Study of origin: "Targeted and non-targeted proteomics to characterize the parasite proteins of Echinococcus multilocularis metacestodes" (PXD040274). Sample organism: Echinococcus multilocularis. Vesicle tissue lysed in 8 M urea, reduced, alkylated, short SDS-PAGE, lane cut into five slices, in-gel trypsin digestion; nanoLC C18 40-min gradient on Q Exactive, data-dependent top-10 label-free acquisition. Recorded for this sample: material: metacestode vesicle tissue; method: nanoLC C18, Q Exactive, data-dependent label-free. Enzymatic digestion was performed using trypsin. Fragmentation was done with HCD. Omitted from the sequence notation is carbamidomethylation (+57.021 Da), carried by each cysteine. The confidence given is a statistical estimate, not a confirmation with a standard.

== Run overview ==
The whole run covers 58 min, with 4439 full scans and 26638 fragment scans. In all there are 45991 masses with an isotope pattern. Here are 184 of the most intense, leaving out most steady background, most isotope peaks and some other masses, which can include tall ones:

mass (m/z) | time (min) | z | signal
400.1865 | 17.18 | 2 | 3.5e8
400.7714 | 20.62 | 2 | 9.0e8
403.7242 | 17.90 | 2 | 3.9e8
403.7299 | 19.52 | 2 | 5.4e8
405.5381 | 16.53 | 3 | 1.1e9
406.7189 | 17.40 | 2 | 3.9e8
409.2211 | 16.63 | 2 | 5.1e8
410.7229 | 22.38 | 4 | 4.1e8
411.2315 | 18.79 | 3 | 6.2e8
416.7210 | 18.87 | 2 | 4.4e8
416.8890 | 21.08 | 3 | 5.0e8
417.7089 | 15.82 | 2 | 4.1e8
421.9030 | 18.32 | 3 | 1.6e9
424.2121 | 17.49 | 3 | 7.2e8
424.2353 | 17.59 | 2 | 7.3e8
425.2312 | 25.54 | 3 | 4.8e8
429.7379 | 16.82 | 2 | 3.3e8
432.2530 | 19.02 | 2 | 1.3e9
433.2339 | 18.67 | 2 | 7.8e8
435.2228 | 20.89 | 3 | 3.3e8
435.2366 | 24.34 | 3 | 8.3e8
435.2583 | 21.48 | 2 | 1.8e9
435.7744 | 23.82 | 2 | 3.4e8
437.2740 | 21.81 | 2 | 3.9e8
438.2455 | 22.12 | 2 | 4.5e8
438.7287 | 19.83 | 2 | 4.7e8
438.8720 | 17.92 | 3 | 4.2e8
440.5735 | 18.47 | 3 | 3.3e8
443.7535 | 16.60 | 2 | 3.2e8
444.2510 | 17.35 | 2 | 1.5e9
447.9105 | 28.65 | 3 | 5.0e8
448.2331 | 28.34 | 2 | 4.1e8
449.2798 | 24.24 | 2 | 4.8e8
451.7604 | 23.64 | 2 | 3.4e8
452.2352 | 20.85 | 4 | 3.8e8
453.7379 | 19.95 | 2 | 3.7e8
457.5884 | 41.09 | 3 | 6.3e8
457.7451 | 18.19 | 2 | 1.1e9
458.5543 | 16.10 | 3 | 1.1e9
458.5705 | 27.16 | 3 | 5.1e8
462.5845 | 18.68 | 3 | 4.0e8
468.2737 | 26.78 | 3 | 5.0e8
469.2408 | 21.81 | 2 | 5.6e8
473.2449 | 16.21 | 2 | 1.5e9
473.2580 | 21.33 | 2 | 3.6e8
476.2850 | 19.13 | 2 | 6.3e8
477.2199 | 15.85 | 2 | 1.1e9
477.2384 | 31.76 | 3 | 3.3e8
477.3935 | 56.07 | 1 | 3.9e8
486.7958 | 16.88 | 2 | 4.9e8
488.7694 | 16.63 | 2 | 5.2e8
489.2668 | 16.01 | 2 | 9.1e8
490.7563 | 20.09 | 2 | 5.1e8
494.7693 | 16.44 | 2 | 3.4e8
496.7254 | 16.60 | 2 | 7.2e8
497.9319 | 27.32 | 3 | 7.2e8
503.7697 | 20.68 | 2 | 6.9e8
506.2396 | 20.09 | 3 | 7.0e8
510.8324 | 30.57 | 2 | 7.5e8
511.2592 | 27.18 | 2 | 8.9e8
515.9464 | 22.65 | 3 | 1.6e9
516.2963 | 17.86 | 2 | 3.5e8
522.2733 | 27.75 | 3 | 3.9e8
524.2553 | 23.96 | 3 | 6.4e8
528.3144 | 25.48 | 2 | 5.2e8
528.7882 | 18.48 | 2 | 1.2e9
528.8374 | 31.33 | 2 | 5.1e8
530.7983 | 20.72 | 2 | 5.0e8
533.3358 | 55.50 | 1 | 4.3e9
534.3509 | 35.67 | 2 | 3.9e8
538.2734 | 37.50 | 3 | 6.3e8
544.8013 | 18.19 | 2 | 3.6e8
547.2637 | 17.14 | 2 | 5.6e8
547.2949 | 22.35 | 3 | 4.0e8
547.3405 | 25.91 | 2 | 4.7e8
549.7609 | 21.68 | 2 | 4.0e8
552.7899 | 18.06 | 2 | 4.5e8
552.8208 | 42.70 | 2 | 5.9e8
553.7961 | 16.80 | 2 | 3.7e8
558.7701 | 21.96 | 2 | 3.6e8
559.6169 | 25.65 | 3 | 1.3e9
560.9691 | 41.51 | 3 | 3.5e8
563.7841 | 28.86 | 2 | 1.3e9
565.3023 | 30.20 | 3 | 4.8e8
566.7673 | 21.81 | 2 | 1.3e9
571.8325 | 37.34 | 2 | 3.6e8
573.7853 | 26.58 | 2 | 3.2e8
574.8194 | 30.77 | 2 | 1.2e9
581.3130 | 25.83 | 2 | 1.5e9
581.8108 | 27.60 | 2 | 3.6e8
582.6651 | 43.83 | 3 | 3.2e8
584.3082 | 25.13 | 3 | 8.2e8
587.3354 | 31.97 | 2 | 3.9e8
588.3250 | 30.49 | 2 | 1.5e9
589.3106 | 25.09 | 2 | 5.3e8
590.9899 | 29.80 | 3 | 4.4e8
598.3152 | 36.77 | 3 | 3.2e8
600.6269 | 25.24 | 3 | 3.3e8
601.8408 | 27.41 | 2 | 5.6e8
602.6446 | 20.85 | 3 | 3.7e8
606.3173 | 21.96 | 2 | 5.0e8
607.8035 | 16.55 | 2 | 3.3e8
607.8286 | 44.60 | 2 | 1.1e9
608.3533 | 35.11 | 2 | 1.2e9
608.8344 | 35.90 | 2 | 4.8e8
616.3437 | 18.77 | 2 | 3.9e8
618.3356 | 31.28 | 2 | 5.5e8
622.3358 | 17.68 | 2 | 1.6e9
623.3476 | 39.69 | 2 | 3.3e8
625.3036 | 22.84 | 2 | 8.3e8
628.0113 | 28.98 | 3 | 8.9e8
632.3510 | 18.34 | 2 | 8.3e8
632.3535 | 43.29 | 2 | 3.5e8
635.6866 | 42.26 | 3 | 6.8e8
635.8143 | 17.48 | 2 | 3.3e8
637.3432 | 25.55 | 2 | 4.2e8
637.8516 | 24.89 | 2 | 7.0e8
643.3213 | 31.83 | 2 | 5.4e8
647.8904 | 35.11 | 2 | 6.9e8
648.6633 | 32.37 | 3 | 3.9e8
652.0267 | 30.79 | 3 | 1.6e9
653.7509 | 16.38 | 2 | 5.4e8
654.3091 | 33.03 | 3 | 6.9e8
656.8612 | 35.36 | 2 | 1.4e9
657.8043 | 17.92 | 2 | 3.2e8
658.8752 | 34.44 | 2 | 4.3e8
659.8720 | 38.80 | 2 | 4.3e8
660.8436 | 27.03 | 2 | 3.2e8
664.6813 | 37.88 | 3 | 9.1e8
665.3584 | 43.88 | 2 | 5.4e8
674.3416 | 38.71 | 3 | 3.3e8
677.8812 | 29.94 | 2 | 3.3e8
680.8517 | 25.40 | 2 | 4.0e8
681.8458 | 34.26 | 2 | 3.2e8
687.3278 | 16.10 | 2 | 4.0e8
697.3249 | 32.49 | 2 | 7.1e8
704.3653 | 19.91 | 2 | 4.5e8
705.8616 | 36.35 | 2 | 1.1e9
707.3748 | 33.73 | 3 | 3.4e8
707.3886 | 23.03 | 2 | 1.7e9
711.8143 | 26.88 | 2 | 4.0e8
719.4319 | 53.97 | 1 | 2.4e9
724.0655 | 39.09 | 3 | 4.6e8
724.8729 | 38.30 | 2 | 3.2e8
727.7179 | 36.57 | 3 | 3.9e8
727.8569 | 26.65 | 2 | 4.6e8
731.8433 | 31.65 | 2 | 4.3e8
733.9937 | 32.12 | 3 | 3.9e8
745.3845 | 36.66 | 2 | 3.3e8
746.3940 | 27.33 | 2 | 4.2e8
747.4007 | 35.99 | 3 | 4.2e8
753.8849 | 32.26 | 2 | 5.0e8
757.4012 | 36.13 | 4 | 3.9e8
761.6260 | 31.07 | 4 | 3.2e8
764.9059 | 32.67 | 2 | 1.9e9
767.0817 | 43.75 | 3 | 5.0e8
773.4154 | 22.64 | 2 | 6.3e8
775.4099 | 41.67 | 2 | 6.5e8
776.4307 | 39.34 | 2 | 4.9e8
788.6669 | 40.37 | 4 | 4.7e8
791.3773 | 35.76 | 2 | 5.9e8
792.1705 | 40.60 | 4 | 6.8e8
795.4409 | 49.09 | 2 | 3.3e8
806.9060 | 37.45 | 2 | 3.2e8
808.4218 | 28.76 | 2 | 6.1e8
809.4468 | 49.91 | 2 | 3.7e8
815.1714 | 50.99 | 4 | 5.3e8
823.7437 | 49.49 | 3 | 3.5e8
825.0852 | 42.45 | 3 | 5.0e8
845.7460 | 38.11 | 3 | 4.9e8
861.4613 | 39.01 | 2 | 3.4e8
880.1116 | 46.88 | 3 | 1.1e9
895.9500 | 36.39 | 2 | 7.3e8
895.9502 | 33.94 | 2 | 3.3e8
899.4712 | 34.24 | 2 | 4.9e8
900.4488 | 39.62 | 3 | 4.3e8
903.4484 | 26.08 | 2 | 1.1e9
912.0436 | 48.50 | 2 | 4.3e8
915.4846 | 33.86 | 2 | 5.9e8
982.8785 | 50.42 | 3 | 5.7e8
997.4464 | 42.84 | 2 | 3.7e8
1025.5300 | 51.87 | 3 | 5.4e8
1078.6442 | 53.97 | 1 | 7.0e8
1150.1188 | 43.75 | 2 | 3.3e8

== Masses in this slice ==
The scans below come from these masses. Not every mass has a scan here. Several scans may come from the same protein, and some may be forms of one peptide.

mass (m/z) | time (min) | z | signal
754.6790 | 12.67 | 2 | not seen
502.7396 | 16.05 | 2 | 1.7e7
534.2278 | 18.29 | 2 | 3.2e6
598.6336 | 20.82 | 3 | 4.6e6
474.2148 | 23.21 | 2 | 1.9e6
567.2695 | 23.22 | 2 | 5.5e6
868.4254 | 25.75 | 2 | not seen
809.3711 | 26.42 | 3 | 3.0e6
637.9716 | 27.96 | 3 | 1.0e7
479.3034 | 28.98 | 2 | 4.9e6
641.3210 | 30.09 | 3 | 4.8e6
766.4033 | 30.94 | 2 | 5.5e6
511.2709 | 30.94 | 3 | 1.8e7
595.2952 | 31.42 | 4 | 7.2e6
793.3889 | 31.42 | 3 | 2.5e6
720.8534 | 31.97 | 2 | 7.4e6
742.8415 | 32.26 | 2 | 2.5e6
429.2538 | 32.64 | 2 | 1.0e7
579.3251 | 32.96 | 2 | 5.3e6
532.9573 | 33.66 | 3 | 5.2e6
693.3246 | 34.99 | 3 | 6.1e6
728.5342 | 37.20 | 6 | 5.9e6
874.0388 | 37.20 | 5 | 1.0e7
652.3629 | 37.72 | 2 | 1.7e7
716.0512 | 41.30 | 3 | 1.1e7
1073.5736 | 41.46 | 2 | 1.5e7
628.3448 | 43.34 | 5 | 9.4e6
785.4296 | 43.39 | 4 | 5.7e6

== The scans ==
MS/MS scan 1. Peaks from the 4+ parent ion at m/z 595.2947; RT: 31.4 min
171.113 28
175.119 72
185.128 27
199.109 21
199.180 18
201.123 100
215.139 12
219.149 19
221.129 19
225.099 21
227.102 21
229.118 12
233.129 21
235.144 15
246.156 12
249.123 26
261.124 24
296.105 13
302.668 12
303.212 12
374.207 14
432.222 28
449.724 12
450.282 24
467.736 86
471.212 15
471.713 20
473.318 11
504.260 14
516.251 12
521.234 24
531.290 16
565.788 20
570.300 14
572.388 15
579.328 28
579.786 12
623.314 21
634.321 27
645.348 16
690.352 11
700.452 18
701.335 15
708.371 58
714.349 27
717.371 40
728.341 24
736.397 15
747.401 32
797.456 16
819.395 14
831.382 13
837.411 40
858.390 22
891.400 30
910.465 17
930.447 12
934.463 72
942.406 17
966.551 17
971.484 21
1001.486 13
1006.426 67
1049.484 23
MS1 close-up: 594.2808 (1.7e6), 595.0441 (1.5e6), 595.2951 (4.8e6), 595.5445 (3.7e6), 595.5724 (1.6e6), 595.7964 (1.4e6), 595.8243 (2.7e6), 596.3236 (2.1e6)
Putative peptide: DIKEHLCYVAVDPEEEFKR via the M+1 peak - almost certain
From: Actin (EmuJ_000916000, A0A068YDZ6)
Labelled peaks: 171.113 [VA internal], 175.119 [y1], 199.109 [PE-CO internal], 201.123 [a2], 227.102 [PE internal], 229.118 [b2], 303.212 [y2], 450.282 [y3], 467.736 [y7++], 516.251 [y8-H2O++], 579.328 [y4], 579.786 [b9++], 623.314 [b5], 690.352 [y5-H2O], 708.371 [y5], 736.397 [b6], 819.395 [y6-H2O], 837.411 [y6], 891.400 [b15-NH3++], 934.463 [y7], 1049.484 [y8]

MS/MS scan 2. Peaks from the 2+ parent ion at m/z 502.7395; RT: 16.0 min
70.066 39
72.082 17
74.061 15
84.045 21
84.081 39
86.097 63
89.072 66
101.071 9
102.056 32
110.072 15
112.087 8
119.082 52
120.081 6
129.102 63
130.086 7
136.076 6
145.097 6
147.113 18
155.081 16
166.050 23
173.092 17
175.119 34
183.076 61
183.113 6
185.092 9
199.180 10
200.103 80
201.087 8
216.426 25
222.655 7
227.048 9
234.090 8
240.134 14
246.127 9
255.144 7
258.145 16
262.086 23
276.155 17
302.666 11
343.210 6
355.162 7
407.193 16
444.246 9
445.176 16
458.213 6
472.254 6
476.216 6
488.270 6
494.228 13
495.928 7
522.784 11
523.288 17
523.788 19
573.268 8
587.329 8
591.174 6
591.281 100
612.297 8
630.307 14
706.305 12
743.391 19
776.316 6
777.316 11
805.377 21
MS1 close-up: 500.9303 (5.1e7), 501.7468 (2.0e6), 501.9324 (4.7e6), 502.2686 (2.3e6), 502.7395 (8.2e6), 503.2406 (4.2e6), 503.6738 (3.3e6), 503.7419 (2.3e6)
Putative peptide: AQVDPSMEK - almost certain
From: Actin (EmuJ_000916000, A0A068YDZ6)
Labelled peaks: 70.066 [imm(P)], 72.082 [imm(V)], 84.045 [imm(E-H2O)], 84.081 [imm(K-NH3)], 101.071 [imm(Q)], 102.056 [imm(E)], 129.102 [y1-H2O], 130.086 [y1-NH3], 147.113 [y1], 183.076 [b2-NH3], 200.103 [b2], 258.145 [y2-H2O], 276.155 [y2], 407.193 [y3], 445.176 [PSME internal], 458.213 [y8-H2O++], 476.216 [y4-H2O], 494.228 [y4], 573.268 [y5-H2O], 591.281 [y5], 706.305 [y6], 805.377 [y7]

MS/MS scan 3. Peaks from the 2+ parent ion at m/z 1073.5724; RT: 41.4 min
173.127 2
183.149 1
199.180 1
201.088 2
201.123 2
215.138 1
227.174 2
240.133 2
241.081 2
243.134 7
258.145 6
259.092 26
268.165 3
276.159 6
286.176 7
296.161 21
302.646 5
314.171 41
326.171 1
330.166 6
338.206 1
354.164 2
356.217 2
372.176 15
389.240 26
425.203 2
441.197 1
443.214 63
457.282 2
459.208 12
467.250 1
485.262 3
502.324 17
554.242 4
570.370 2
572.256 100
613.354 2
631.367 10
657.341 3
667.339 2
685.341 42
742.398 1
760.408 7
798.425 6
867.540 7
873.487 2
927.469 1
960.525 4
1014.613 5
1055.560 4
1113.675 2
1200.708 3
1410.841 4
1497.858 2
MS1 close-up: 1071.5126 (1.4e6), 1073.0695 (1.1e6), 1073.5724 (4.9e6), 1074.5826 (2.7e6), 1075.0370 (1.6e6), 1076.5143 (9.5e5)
Putative peptide: AGFAGEDSPISVFPSIIGRPK via the M+1 peak - highly likely
From: Actin (EmuJ_000916000, A0A068YDZ6)
Labelled peaks: 457.282 [y4], 570.370 [y5], 867.540 [y8], 1014.613 [y9], 1113.675 [y10], 1200.708 [y11], 1410.841 [y13]

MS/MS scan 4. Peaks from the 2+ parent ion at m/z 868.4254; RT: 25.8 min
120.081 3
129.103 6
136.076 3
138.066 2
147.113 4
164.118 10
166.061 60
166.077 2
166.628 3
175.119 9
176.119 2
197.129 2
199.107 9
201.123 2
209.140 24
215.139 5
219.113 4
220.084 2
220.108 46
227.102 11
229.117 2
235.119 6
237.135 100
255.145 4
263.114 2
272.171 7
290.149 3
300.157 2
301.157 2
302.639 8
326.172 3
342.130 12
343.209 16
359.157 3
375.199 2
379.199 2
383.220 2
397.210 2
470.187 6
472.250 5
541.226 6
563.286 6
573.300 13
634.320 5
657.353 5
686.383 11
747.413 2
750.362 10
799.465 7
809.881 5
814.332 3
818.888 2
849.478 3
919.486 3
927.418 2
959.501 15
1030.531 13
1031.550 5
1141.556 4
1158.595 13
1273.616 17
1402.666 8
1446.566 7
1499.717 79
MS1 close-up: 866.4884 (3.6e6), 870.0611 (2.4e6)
Putative peptide: VHPEDQACLLTEAPR - almost certain
From: Actin (EmuJ_000916000, A0A068YDZ6)
Labelled peaks: 175.119 [y1], 197.129 [LT-H2O internal], 199.107 [PE-CO internal], 209.140 [a2], 215.139 [LT internal], 227.102 [PE internal], 235.119 [HP internal], 237.135 [b2], 255.145 [y2-NH3], 272.171 [y2], 342.130 [PED internal], 343.209 [y3], 470.187 [PEDQ internal], 472.250 [y4], 541.226 [PEDQA internal], 573.300 [y5], 686.383 [y6], 750.362 [y13++], 799.465 [y7], 809.881 [y14-H2O++], 818.888 [y14++], 959.501 [y8], 1030.531 [y9], 1158.595 [y10], 1273.616 [y11], 1402.666 [y12], 1499.717 [y13]

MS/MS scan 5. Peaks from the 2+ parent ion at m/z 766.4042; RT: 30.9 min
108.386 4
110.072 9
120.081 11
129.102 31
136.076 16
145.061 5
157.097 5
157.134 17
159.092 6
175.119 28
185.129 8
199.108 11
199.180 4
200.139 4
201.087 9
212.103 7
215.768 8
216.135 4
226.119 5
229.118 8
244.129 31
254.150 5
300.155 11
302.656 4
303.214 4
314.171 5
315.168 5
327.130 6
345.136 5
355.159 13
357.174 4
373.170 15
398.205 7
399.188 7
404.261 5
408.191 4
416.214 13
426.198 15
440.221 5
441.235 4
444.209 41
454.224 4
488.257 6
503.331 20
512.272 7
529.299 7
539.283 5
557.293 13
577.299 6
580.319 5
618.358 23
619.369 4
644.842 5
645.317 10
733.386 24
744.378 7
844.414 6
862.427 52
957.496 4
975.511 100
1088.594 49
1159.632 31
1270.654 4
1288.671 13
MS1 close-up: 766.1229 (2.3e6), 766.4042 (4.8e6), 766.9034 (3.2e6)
Putative peptide: SGVEAIIEDDVTKR - almost certain
From: Glycerol 3 phosphate acyltransferase 3 (EmuJ_000573200, A0A068Y0W2)
Labelled peaks: 129.102 [GV-CO internal], 145.061 [b2], 157.097 [GV internal], 157.134 [AI-CO internal], 175.119 [y1], 185.129 [AI internal], 201.087 [EA internal], 216.135 [a3], 226.119 [b3-H2O], 229.118 [VE internal], 244.129 [b3], 300.155 [VEA internal], 303.214 [y2], 314.171 [EAI internal], 355.159 [b4-H2O], 357.174 [GVEA internal], 373.170 [b4], 404.261 [y3], 416.214 [a5], 426.198 [b5-H2O], 444.209 [b5], 488.257 [y8++], 503.331 [y4], 529.299 [a6], 539.283 [b6-H2O], 557.293 [b6], 580.319 [y10++], 618.358 [y5], 644.842 [y11++], 733.386 [y6], 844.414 [y7-H2O], 862.427 [y7], 957.496 [y8-H2O], 975.511 [y8], 1088.594 [y9], 1159.632 [y10], 1270.654 [y11-H2O], 1288.671 [y11]

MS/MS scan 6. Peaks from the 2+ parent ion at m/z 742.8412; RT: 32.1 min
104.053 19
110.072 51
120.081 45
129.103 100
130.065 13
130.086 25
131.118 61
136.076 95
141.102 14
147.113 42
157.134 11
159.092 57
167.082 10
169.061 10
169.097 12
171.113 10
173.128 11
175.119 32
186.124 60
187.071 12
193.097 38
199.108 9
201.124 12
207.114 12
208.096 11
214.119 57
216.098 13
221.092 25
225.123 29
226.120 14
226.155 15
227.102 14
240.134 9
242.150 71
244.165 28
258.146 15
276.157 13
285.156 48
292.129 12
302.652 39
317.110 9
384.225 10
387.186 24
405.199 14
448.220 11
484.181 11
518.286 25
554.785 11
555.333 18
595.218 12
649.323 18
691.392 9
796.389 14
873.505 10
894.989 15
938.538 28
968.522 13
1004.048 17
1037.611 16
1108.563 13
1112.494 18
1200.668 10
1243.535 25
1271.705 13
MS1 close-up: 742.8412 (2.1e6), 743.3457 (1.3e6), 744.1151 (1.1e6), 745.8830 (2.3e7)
Putative peptide: IQMSNDFMIEEK - almost certain
From: Glycerol 3 phosphate acyltransferase 3 (EmuJ_000573200, A0A068Y0W2)
Labelled peaks: 104.053 [imm(M)], 120.081 [imm(F)], 129.103 [y1-H2O], 130.086 [y1-NH3], 147.113 [y1], 225.123 [b2-NH3], 242.150 [b2], 258.146 [y2-H2O], 276.157 [y2], 317.110 [SND internal], 387.186 [y3-H2O], 405.199 [y3], 518.286 [y4], 649.323 [y5], 796.389 [y6], 1112.494 [y9], 1243.535 [y10]

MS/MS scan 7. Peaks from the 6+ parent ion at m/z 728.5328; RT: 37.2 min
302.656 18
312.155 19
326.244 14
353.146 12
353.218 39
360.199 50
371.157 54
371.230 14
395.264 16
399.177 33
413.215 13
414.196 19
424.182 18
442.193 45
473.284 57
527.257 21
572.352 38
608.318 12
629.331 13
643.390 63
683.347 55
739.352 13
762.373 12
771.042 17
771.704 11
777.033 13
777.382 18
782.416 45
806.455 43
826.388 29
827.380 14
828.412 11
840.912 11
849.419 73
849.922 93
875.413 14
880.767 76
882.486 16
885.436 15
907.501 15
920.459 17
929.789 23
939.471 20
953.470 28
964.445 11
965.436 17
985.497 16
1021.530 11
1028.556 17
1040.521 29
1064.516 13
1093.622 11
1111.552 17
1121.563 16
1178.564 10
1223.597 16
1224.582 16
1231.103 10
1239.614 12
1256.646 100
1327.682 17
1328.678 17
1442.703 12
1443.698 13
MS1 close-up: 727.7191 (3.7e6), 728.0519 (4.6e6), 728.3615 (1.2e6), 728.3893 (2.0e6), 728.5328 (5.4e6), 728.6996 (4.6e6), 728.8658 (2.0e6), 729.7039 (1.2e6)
Putative peptide: FHNPEN[Deamidated]RPKPNTICVANHTTPVDFAVLASDNTYAVIGQR via the M+1 peak - about even; else FHNPENRPKPN[Deamidated]TICVANHTTPVDFAVLASDNTYAVIGQR via the M+1 peak - less likely; else FHNPENRPKPNTICVAN[Deamidated]HTTPVDFAVLASDNTYAVIGQR via the M+1 peak - less likely
From: Glycerol 3 phosphate acyltransferase 3 (EmuJ_000573200, A0A068Y0W2), if the peptide is right
Labelled peaks (top candidate): 312.155 [PVD internal], 360.199 [y3], 371.230 [VLAS internal], 399.177 [b3], 473.284 [y4], 572.352 [y5], 629.331 [PVDFAV internal], 643.390 [y6], 777.382 [b20+++], 806.455 [y7], 907.501 [y8], 920.459 [y17++], 1021.530 [y9], 1064.516 [b18++], 1121.563 [b9], 1223.597 [y11]

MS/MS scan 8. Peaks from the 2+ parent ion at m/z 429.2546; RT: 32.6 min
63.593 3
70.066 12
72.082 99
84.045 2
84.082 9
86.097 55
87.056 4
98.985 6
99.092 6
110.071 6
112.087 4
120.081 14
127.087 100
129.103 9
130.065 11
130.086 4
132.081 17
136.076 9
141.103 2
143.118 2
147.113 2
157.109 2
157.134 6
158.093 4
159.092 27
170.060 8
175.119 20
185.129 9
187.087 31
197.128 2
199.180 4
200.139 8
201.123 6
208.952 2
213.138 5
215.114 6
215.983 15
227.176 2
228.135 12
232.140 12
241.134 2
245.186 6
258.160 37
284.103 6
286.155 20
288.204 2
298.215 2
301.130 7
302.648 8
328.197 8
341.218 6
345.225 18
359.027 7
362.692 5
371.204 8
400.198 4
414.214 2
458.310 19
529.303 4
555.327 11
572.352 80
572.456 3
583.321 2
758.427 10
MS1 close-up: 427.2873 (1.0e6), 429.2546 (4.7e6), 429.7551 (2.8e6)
Putative peptide: VWNLLGR - almost certain
From: Glycerol 3 phosphate acyltransferase 3 (EmuJ_000573200, A0A068Y0W2)
Labelled peaks: 72.082 [imm(V)], 86.097 [imm(L/I)], 87.056 [imm(N)], 112.087 [imm(R-NH3)], 157.109 [y1-H2O], 158.093 [y1-NH3], 159.092 [imm(W)], 175.119 [y1], 199.180 [LL-CO internal], 200.139 [NL-CO internal], 215.114 [y2-NH3], 227.176 [LL internal], 228.135 [NL internal], 232.140 [y2], 258.160 [a2], 286.155 [b2], 301.130 [WN internal], 328.197 [y3-NH3], 341.218 [NLL internal], 345.225 [y3], 371.204 [y6-NH3++], 400.198 [b3], 414.214 [WNL internal], 458.310 [y4], 555.327 [y5-NH3], 572.352 [y5], 758.427 [y6]

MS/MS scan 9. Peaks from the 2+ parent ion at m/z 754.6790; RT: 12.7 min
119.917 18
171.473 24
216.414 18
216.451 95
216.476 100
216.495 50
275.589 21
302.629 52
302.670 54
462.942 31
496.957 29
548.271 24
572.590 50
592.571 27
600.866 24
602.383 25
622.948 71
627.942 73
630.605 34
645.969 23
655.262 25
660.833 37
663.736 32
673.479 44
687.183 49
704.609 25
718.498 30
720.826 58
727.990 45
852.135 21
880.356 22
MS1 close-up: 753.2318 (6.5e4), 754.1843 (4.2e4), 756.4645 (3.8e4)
Putative peptide: none found

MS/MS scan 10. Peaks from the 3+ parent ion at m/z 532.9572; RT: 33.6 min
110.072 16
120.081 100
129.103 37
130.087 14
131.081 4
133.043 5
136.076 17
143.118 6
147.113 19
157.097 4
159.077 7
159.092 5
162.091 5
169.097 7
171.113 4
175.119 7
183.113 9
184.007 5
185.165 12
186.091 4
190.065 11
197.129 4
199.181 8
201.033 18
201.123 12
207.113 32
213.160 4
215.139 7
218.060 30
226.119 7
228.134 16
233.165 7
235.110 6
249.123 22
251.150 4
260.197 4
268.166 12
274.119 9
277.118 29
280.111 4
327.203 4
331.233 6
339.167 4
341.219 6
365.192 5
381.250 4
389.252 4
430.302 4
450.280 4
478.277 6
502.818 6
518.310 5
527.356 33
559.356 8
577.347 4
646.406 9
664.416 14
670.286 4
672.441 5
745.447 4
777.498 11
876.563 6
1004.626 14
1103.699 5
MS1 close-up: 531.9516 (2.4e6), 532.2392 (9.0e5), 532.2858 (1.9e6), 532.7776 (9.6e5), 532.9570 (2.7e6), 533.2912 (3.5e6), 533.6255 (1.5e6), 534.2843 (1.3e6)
Putative peptide: GCFEVGAVIHPVAIK - almost certain
From: Glycerol 3 phosphate acyltransferase 3 (EmuJ_000573200, A0A068Y0W2)
Labelled peaks: 110.072 [imm(H)], 120.081 [imm(F)], 129.103 [y1-H2O], 130.087 [y1-NH3], 133.043 [imm(C(cam))], 143.118 [AV-CO internal], 147.113 [y1], 157.097 [VG internal], 171.113 [AV internal], 185.165 [VI-CO internal], 190.065 [a2], 197.129 [PV internal], 213.160 [VI internal], 218.060 [b2], 228.134 [VGA internal], 249.123 [FE-CO internal], 251.150 [IH internal], 260.197 [y2], 268.166 [PVA internal], 277.118 [FE internal], 327.203 [VGAV internal], 331.233 [y3], 341.219 [GAVI internal], 381.250 [PVAI internal], 389.252 [y7++], 430.302 [y4], 502.818 [y10++], 527.356 [y5], 664.416 [y6], 777.498 [y7], 876.563 [y8], 1004.626 [y10], 1103.699 [y11]

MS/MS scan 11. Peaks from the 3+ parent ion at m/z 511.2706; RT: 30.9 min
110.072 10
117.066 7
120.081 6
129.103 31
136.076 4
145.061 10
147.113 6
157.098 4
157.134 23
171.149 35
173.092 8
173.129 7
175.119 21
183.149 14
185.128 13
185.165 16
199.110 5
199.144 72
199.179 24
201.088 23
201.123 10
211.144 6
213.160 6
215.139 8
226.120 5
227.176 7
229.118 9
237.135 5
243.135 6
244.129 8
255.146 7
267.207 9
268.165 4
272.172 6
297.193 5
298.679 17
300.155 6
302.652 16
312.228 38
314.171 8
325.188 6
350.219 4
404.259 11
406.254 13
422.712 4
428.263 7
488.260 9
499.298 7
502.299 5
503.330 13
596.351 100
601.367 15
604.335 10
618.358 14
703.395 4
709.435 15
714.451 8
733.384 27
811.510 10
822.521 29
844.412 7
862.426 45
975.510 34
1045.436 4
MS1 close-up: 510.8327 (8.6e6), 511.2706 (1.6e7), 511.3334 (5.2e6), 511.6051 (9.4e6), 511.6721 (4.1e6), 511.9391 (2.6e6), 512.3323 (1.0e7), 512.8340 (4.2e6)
The same neutral mass as scan 5, at another charge and at about the same time. The peaks in common include that scan's y1, y3, y4, y5, y6, y7, y8 and y8++.
Putative peptide: SGVEAIIEDDVTKR - almost certain
From: Glycerol 3 phosphate acyltransferase 3 (EmuJ_000573200, A0A068Y0W2)
Labelled peaks: 117.066 [a2], 145.061 [b2], 175.119 [y1], 226.120 [b3-H2O], 244.129 [b3], 300.155 [VEA internal], 314.171 [EAI internal], 404.259 [y3], 422.712 [y7-H2O++], 488.260 [y8++], 503.330 [y4], 618.358 [y5], 733.384 [y6], 844.412 [y7-H2O], 862.426 [y7], 975.510 [y8]
Apparently also in the isolation window: VVIIPAGVPR (2+, m/z 510.83): 199.144 [b2], 272.172 [y2], 312.228 [b3], 428.263 [y4], 499.298 [y5], 596.351 [y6], 709.435 [y7], 822.521 [y8]

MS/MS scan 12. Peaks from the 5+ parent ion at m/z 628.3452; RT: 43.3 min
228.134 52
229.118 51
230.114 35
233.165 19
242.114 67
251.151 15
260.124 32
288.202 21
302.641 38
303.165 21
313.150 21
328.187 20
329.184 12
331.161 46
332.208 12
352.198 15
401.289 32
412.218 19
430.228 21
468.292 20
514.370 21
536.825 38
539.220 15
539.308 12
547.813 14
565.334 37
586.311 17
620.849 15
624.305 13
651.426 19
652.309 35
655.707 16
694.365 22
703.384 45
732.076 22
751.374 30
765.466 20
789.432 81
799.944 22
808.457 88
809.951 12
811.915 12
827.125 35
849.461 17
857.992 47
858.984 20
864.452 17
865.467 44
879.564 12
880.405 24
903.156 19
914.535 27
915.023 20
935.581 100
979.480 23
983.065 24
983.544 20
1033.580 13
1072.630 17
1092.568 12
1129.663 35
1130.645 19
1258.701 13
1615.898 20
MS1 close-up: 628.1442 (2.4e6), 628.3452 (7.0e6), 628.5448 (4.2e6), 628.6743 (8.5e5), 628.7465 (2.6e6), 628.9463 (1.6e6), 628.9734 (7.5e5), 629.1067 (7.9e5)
Putative peptide: TTGAVLDIGDGATHIVPIFEGHGLNHLILR via the M+1 peak - almost certain
From: Actin (EmuJ_000916000, A0A068YDZ6)
Labelled peaks: 228.134 [LN internal], 229.118 [LD internal], 230.114 [TGA internal], 242.114 [b3-H2O], 251.151 [HI internal], 260.124 [b3], 288.202 [y2], 303.165 [a4], 313.150 [b4-H2O], 328.187 [VLD internal], 329.184 [TGAV internal], 331.161 [b4], 352.198 [THI internal], 401.289 [y3], 412.218 [b5-H2O], 430.228 [b5], 468.292 [y8++], 514.370 [y4], 536.825 [y9++], 539.308 [y14+++], 565.334 [y10++], 620.849 [y11-H2O++], 651.426 [y5], 655.707 [y17+++], 703.384 [y12++], 732.076 [y20+++], 765.466 [y6], 789.432 [y22+++], 799.944 [y14-NH3++], 808.457 [y14++], 827.125 [y23+++], 857.992 [y15++], 865.467 [y24+++], 903.156 [y25+++], 914.535 [y16++], 935.581 [y8], 983.065 [y17++], 1033.580 [y18++], 1072.630 [y9], 1092.568 [b22-H2O++], 1129.663 [y10], 1258.701 [y11], 1615.898 [y14]

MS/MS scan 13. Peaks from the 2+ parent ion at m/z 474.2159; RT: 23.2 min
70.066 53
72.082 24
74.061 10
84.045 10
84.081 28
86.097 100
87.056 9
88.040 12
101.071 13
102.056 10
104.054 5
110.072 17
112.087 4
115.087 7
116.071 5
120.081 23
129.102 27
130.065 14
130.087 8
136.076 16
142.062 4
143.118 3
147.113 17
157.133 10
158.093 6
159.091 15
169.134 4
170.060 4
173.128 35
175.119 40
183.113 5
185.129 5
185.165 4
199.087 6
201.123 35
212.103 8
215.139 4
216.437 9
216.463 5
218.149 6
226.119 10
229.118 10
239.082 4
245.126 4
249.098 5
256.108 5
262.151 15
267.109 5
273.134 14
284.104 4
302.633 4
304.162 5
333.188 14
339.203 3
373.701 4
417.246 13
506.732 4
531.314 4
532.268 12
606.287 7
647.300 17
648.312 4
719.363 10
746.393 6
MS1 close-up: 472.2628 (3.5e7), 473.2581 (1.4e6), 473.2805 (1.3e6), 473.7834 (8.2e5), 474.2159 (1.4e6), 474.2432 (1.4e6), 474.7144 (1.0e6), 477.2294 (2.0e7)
Putative peptide: NWDDIER - almost certain
From: Actin (EmuJ_000916000, A0A068YDZ6)
Labelled peaks: 84.045 [imm(E-H2O)], 86.097 [imm(L/I)], 87.056 [a1], 88.040 [imm(D)], 102.056 [imm(E)], 112.087 [imm(R-NH3)], 158.093 [y1-NH3], 159.091 [imm(W)], 175.119 [y1], 273.134 [a2], 284.104 [b2-NH3], 304.162 [y2], 417.246 [y3], 532.268 [y4], 647.300 [y5]

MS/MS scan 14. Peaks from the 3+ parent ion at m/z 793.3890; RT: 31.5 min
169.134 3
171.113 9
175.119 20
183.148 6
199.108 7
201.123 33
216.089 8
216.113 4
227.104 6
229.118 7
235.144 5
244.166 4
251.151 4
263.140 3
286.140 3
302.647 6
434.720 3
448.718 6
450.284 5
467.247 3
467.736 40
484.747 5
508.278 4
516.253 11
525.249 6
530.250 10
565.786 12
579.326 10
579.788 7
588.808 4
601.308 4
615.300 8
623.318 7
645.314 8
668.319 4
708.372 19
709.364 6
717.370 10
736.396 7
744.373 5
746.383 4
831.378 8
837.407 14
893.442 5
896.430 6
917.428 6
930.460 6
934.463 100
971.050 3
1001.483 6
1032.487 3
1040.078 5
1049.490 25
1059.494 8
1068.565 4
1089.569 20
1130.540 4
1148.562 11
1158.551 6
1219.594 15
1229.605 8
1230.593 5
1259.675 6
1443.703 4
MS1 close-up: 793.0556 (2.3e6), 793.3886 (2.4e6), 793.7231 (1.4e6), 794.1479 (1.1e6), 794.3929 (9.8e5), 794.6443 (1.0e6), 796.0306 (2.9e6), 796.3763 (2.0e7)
Putative peptide: DIKEHLCYVAVDPEEEFKR via the M+1 peak - almost certain
From: Actin (EmuJ_000916000, A0A068YDZ6)
Labelled peaks: 171.113 [VA internal], 175.119 [y1], 199.108 [PE-CO internal], 201.123 [a2], 227.104 [PE internal], 229.118 [b2], 235.144 [YV-CO internal], 251.151 [HL internal], 263.140 [YV internal], 286.140 [AVD internal], 448.718 [b7++], 450.284 [y3], 467.736 [y7++], 525.249 [y8++], 530.250 [b8++], 565.786 [y9-H2O++], 579.326 [y4], 579.788 [b9++], 615.300 [b10++], 623.318 [b5], 708.372 [y5], 736.396 [b6], 837.407 [y6], 896.430 [b7], 917.428 [y7-NH3], 934.463 [y7], 1049.490 [y8], 1059.494 [b8], 1130.540 [y9-H2O], 1148.562 [y9], 1158.551 [b9], 1219.594 [y10], 1229.605 [b10], 1443.703 [b12]

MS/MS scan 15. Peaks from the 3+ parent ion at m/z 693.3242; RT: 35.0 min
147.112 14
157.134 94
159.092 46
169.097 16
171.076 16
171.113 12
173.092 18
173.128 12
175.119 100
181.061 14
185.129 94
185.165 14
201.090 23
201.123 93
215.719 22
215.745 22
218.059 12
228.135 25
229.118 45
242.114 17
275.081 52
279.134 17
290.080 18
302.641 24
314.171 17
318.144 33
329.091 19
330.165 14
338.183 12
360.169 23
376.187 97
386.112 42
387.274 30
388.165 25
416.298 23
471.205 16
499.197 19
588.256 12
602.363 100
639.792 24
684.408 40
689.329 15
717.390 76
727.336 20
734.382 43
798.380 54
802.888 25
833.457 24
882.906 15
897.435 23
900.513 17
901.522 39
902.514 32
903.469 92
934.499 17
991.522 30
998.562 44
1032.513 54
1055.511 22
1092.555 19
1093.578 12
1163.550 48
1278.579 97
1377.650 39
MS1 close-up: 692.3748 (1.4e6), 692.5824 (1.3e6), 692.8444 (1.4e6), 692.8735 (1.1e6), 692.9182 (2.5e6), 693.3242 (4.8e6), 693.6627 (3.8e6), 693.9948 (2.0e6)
Putative peptide: IAECGGLVDMEWDGELKR - highly likely
From: Glycerol 3 phosphate acyltransferase 3 (EmuJ_000573200, A0A068Y0W2)
Labelled peaks: 157.134 [a2], 159.092 [imm(W)], 171.113 [GL internal], 175.119 [y1], 185.129 [b2], 218.059 [CG internal], 228.135 [GGL internal], 275.081 [CGG internal], 290.080 [EC internal], 314.171 [b3], 388.165 [CGGL internal], 416.298 [y3], 602.363 [y5], 639.792 [y10++], 689.329 [y11++], 717.390 [y6], 802.888 [y14++], 882.906 [y15++], 903.469 [y7], 1032.513 [y8], 1163.550 [y9], 1278.579 [y10], 1377.650 [y11]

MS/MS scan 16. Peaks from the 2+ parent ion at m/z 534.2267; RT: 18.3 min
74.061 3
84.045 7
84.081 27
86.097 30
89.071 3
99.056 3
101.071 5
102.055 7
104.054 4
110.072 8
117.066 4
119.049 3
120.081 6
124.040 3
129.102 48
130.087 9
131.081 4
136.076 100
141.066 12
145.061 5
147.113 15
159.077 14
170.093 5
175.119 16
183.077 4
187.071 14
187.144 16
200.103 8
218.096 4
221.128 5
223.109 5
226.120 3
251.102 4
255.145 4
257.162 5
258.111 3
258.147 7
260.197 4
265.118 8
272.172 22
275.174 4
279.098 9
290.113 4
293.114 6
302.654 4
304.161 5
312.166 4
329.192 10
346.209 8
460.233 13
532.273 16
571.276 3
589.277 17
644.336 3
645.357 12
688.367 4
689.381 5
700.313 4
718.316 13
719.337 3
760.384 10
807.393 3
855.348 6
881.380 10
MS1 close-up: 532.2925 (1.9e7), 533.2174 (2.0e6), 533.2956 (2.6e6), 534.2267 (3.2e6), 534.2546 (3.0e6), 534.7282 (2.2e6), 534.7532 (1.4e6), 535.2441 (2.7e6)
Putative peptide: GEYEEMGPR - almost certain
From: Actin (EmuJ_000916000, A0A068YDZ6)
Labelled peaks: 84.045 [imm(E-H2O)], 102.055 [imm(E)], 104.054 [imm(M)], 136.076 [imm(Y)], 159.077 [a2], 175.119 [y1], 187.071 [b2], 255.145 [y2-NH3], 272.172 [y2], 312.166 [y3-NH3], 329.192 [y3], 460.233 [y4], 589.277 [y5], 700.313 [y6-H2O], 718.316 [y6], 881.380 [y7]
Apparently also in the isolation window: GSYDLGEAQK (2+, m/z 534.25): 145.061 [b2], 147.113 [y1], 346.209 [y3], 532.273 [y5], 645.357 [y6], 760.384 [y7]

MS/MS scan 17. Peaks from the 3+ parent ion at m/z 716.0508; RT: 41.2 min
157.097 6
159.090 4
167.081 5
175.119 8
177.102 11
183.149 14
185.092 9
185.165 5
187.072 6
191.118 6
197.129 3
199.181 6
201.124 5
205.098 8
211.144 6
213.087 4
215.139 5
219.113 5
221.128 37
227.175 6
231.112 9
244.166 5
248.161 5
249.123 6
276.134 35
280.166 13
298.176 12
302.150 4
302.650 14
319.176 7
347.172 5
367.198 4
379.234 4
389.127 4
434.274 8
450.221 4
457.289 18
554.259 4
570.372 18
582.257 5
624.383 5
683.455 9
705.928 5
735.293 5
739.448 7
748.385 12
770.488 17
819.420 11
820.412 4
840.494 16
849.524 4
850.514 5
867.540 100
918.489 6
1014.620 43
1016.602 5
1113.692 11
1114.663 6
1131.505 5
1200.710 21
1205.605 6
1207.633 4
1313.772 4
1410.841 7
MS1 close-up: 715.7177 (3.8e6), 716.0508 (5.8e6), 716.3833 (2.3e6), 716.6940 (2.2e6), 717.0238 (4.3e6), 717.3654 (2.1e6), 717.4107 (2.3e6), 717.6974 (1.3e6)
Putative peptide: AGFAGEDSPISVFPSIIGRPK via the M+1 peak - almost certain
From: Actin (EmuJ_000916000, A0A068YDZ6)
Labelled peaks: 157.097 [SP-CO internal], 167.081 [SP-H2O internal], 177.102 [GF-CO internal], 183.149 [PI-CO internal], 185.092 [SP internal], 187.072 [GE internal], 191.118 [FA-CO internal], 199.181 [II-CO internal], 201.124 [IS internal], 205.098 [GF internal], 211.144 [PI internal], 219.113 [FA internal], 227.175 [II internal], 244.166 [y2], 276.134 [b3], 280.166 [SPI-H2O internal], 298.176 [SPI internal], 319.176 [a4], 347.172 [b4], 389.127 [GEDS internal], 434.274 [y8++], 457.289 [y4], 570.372 [y5], 624.383 [PSIIGR internal], 683.455 [y6], 705.928 [y13++], 735.293 [b8], 770.488 [y7], 849.524 [y8-H2O], 850.514 [y8-NH3], 867.540 [y8], 1200.710 [y11], 1410.841 [y13]

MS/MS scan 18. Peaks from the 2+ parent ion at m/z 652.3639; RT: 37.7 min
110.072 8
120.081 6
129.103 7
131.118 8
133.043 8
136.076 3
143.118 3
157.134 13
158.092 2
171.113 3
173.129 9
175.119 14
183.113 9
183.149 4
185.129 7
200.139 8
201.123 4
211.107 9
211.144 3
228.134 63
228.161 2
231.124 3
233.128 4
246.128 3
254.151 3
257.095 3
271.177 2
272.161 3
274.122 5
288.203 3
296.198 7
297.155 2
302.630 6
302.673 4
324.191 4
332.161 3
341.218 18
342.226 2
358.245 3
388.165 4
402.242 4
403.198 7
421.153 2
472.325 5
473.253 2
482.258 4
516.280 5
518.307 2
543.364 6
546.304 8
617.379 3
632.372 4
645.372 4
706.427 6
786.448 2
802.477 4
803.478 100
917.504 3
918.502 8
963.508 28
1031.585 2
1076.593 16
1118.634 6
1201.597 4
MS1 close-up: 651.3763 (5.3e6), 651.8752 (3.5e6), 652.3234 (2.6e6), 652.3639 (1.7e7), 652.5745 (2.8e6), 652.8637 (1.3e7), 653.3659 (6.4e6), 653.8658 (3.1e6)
Putative peptide: LNLCPYAAIIR - almost certain
From: Glycerol 3 phosphate acyltransferase 3 (EmuJ_000573200, A0A068Y0W2)
Labelled peaks: 133.043 [imm(C(cam))], 136.076 [imm(Y)], 157.134 [AI-CO internal], 158.092 [y1-NH3], 175.119 [y1], 185.129 [AI internal], 200.139 [a2], 211.107 [b2-NH3], 228.134 [b2], 246.128 [LC-CO internal], 271.177 [y2-NH3], 274.122 [LC internal], 288.203 [y2], 324.191 [b3-NH3], 332.161 [PYA internal], 341.218 [b3], 388.165 [NLC internal], 402.242 [y7++], 403.198 [PYAA internal], 421.153 [CPY internal], 472.325 [y4], 482.258 [y8++], 516.280 [PYAAI internal], 543.364 [y5], 706.427 [y6], 786.448 [y7-NH3], 803.478 [y7], 963.508 [y8], 1076.593 [y9]

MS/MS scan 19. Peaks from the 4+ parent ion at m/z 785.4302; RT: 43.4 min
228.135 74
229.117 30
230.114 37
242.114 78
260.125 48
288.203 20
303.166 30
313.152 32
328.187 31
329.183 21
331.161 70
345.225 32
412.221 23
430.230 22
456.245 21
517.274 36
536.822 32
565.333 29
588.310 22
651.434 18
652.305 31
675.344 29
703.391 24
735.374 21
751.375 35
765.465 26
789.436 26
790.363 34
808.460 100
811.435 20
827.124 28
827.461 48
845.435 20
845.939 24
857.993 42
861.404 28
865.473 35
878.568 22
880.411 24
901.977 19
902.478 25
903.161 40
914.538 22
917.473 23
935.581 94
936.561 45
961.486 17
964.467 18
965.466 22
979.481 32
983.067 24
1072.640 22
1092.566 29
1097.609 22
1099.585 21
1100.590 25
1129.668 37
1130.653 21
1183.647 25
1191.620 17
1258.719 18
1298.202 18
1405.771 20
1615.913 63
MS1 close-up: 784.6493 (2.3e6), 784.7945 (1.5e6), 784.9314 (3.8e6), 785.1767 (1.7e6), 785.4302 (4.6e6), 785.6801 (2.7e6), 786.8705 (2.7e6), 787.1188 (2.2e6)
Putative peptide: TTGAVLDIGDGATHIVPIFEGHGLNHLILR via the M+2 peak - almost certain
From: Actin (EmuJ_000916000, A0A068YDZ6)
Labelled peaks: 228.135 [LN internal], 229.117 [LD internal], 230.114 [TGA internal], 242.114 [b3-H2O], 260.125 [b3], 288.203 [y2], 303.166 [a4], 313.152 [b4-H2O], 328.187 [VLD internal], 329.183 [TGAV internal], 331.161 [b4], 412.221 [b5-H2O], 430.230 [b5], 536.822 [y9++], 565.333 [y10++], 651.434 [y5], 703.391 [y12++], 765.465 [y6], 789.436 [y22+++], 808.460 [y14++], 827.124 [y23+++], 827.461 [y23+++ isotope], 857.993 [y15++], 865.473 [y24+++], 878.568 [y7], 903.161 [y25+++], 914.538 [y16++], 935.581 [y8], 983.067 [y17++], 1072.640 [y9], 1092.566 [b22-H2O++], 1097.609 [y20++], 1129.668 [y10], 1183.647 [y22++], 1258.719 [y11], 1405.771 [y12], 1615.913 [y14]

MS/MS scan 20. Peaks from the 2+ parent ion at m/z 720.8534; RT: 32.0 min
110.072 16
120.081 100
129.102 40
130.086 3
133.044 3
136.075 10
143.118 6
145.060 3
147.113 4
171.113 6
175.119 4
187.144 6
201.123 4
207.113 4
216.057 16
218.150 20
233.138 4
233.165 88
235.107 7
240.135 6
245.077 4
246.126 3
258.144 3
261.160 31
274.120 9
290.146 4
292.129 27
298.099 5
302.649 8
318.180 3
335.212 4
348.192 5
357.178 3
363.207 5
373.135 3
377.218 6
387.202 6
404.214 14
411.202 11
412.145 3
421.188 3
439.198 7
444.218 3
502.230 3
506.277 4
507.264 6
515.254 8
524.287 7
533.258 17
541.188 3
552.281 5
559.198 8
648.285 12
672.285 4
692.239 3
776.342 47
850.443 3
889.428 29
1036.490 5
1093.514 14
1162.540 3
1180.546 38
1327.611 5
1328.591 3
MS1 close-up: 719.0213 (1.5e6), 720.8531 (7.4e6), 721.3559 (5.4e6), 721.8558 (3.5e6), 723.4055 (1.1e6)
Putative peptide: IFSGFIGADEGEKA - almost certain
From: Glycerol 3 phosphate acyltransferase 3 (EmuJ_000573200, A0A068Y0W2)
Labelled peaks: 120.081 [imm(F)], 143.118 [IG-CO internal], 145.060 [SG internal], 171.113 [IG internal], 201.123 [y2-NH3], 207.113 [FS-CO internal], 218.150 [y2], 233.165 [a2], 235.107 [FS internal], 240.135 [EK-H2O internal], 245.077 [DE internal], 258.144 [EK internal], 261.160 [b2], 274.120 [FSG-H2O internal], 292.129 [FSG internal], 318.180 [GFI internal], 348.192 [b3], 357.178 [IGAD internal], 373.135 [GADE internal], 387.202 [b4-H2O], 404.214 [y4], 439.198 [FSGF internal], 524.287 [a5], 533.258 [y5], 552.281 [b5], 648.285 [y6], 776.342 [y8], 889.428 [y9], 1036.490 [y10], 1093.514 [y11], 1162.540 [y12-H2O], 1180.546 [y12], 1327.611 [y13]

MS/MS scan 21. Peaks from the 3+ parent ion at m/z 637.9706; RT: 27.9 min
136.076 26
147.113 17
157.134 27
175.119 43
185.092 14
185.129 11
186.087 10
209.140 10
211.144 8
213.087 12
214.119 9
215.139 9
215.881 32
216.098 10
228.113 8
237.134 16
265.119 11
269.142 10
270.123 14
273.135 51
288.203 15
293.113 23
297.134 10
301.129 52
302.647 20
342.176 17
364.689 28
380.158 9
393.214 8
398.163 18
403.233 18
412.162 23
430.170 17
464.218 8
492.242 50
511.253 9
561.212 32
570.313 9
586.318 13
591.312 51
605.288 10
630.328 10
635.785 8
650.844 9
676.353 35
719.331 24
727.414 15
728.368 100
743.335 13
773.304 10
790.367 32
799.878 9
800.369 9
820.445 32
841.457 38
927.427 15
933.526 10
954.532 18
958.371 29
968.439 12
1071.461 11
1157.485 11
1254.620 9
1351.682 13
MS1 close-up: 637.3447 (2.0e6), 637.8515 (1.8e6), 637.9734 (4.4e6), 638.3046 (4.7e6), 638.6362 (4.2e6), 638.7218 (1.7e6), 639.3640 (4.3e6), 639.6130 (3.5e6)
Putative peptide: HYEMPDGQLIHVSTER - almost certain
From: Actin (EmuJ_000916000, A0A068YDZ6)
Labelled peaks: 136.076 [imm(Y)], 175.119 [y1], 185.092 [PD-CO internal], 186.087 [GQ internal], 209.140 [HV-CO internal], 213.087 [PD internal], 237.134 [HV internal], 265.119 [YE-CO internal], 273.135 [a2], 293.113 [YE internal], 301.129 [b2], 364.689 [y6++], 412.162 [b3-H2O], 430.170 [b3], 492.242 [y4], 511.253 [PDGQL internal], 561.212 [b4], 570.313 [y10++], 591.312 [y5], 676.353 [y12++], 728.368 [y6], 773.304 [b6], 841.457 [y7], 954.532 [y8], 958.371 [b8], 1071.461 [b9], 1351.682 [y12]

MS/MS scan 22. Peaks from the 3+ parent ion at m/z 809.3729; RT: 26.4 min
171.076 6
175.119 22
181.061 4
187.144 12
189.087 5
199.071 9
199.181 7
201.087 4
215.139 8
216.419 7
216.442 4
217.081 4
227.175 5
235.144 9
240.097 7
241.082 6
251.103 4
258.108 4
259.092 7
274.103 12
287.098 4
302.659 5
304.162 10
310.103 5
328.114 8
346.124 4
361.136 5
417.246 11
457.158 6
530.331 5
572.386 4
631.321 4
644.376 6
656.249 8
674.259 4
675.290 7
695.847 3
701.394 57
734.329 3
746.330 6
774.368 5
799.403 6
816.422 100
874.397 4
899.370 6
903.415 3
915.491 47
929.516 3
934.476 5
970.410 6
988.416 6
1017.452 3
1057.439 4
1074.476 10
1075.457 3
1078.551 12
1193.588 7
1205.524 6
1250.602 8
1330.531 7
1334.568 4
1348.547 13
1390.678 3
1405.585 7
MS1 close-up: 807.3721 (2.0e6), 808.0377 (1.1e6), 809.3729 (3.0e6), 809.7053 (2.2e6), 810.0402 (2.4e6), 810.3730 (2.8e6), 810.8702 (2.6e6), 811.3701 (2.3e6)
Putative peptide: ESEEQAKDASTGDYVDGNLIER - almost certain
From: Glycerol 3 phosphate acyltransferase 3 (EmuJ_000573200, A0A068Y0W2)
Labelled peaks: 175.119 [y1], 189.087 [a2], 199.071 [b2-H2O], 199.181 [LI-CO internal], 217.081 [b2], 227.175 [LI internal], 240.097 [EQ-H2O internal], 241.082 [EE-H2O internal], 258.108 [EQ internal], 259.092 [EE internal], 274.103 [DAS internal], 287.098 [DGN internal], 304.162 [y2], 328.114 [b3-H2O], 346.124 [b3], 361.136 [STGD internal], 417.246 [y3], 457.158 [b4-H2O], 530.331 [y4], 644.376 [y5], 656.249 [b6-H2O], 674.259 [b6], 701.394 [y6], 799.403 [y7-NH3], 816.422 [y7], 899.370 [b8-H2O], 915.491 [y8], 970.410 [b9-H2O], 988.416 [b9], 1057.439 [b10-H2O], 1075.457 [b10], 1078.551 [y9], 1193.588 [y10], 1250.602 [y11], 1330.531 [b13-H2O], 1348.547 [b13]
Apparently also in the isolation window: TIAEMGNELNNEER (2+, m/z 810.37): 215.139 [b2], 903.415 [y7], 1074.476 [y9], 1205.524 [y10], 1334.568 [y11]

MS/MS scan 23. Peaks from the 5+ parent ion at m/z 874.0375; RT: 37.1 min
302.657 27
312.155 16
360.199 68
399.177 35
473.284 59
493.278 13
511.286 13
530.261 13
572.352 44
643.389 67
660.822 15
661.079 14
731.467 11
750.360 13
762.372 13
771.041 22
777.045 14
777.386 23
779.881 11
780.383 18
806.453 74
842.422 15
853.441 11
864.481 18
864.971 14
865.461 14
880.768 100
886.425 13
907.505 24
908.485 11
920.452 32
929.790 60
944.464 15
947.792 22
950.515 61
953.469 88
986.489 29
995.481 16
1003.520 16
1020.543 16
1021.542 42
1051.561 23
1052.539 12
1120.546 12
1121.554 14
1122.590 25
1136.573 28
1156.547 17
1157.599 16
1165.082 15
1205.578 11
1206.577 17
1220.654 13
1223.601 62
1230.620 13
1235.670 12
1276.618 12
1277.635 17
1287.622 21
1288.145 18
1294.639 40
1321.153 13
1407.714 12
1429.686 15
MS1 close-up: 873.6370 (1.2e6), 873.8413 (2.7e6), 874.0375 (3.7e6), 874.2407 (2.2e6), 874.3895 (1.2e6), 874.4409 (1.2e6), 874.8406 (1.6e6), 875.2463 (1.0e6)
Putative peptide: FHNPEN[Deamidated]RPKPNTICVANHTTPVDFAVLASDNTYAVIGQR via the M+1 peak - about even; else FHNPENRPKPNTICVANHTTPVDFAVLASDNTYAVIGQR via the M+2 peak - less likely; else FHNPENRPKPN[Deamidated]TICVANHTTPVDFAVLASDNTYAVIGQR via the M+1 peak - less likely; else FHNPENRPKPNTICVAN[Deamidated]HTTPVDFAVLASDNTYAVIGQR via the M+1 peak - less likely
From: Glycerol 3 phosphate acyltransferase 3 (EmuJ_000573200, A0A068Y0W2)
Labelled peaks (top candidate): 312.155 [PVD internal], 360.199 [y3], 399.177 [b3], 473.284 [y4], 530.261 [PVDFA internal], 572.352 [y5], 643.389 [y6], 806.453 [y7], 907.505 [y8], 1021.542 [y9], 1121.554 [b9], 1136.573 [y10], 1156.547 [b20-H2O++], 1206.577 [y11-NH3], 1223.601 [y11], 1276.618 [y12-H2O], 1294.639 [y12], 1407.714 [y13]

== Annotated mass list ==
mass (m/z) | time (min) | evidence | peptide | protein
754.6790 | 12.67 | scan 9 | unlabelled | -
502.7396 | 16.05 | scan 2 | AQVDPSMEK | Actin (A0A068YDZ6)
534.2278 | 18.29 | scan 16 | GEYEEMGPR | Actin (A0A068YDZ6)
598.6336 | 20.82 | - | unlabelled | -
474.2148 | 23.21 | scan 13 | NWDDIER | Actin (A0A068YDZ6)
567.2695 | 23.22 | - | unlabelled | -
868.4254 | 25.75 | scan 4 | VHPEDQACLLTEAPR | Actin (A0A068YDZ6)
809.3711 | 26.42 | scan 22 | ESEEQAKDASTGDYVDGNLIER | Glycerol 3 phosphate acyltransferase 3 (A0A068Y0W2)
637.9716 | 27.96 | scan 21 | HYEMPDGQLIHVSTER | Actin (A0A068YDZ6)
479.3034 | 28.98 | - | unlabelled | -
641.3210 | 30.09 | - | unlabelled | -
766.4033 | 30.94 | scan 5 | SGVEAIIEDDVTKR | Glycerol 3 phosphate acyltransferase 3 (A0A068Y0W2)
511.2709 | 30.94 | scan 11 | SGVEAIIEDDVTKR | Glycerol 3 phosphate acyltransferase 3 (A0A068Y0W2)
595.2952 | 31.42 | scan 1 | DIKEHLCYVAVDPEEEFKR via the M+1 peak | Actin (A0A068YDZ6)
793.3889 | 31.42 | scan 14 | DIKEHLCYVAVDPEEEFKR via the M+1 peak | Actin (A0A068YDZ6)
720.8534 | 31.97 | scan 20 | IFSGFIGADEGEKA | Glycerol 3 phosphate acyltransferase 3 (A0A068Y0W2)
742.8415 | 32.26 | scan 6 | IQMSNDFMIEEK | Glycerol 3 phosphate acyltransferase 3 (A0A068Y0W2)
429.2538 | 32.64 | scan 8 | VWNLLGR | Glycerol 3 phosphate acyltransferase 3 (A0A068Y0W2)
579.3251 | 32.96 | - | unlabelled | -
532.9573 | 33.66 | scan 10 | GCFEVGAVIHPVAIK | Glycerol 3 phosphate acyltransferase 3 (A0A068Y0W2)
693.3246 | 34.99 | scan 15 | IAECGGLVDMEWDGELKR | Glycerol 3 phosphate acyltransferase 3 (A0A068Y0W2)
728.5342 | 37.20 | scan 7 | FHNPEN[Deamidated]RPKPNTICVANHTTPVDFAVLASDNTYAVIGQR via the M+1 peak (uncertain) | Glycerol 3 phosphate acyltransferase 3 (A0A068Y0W2), if the peptide is right
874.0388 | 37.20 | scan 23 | FHNPEN[Deamidated]RPKPNTICVANHTTPVDFAVLASDNTYAVIGQR via the M+1 peak (uncertain) | Glycerol 3 phosphate acyltransferase 3 (A0A068Y0W2)
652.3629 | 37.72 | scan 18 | LNLCPYAAIIR | Glycerol 3 phosphate acyltransferase 3 (A0A068Y0W2)
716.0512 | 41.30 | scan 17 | AGFAGEDSPISVFPSIIGRPK via the M+1 peak | Actin (A0A068YDZ6)
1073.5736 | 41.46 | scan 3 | AGFAGEDSPISVFPSIIGRPK via the M+1 peak | Actin (A0A068YDZ6)
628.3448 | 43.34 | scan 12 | TTGAVLDIGDGATHIVPIFEGHGLNHLILR via the M+1 peak | Actin (A0A068YDZ6)
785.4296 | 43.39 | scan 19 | TTGAVLDIGDGATHIVPIFEGHGLNHLILR via the M+2 peak | Actin (A0A068YDZ6)

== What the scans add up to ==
- Scans 1, 2, 3, 4, 12, 13, 14, 16, 17, 19 and 21: 8 peptides of Actin (EmuJ_000916000, A0A068YDZ6). These scans cover residues 18-38, 77-83, 95-109, 147-176, 210-253 and 359-367 of its 374 residues.
- Scans 5, 6, 8, 10, 11, 15, 18, 20, 22 and 23: 9 peptides of Glycerol 3 phosphate acyltransferase 3 (EmuJ_000573200, A0A068Y0W2). These scans cover residues 64-85, 94-105, 118-131, 139-145, 220-269, 337-351, 410-427 and 441-454 of its 454 residues. Scan 7 may belong here too.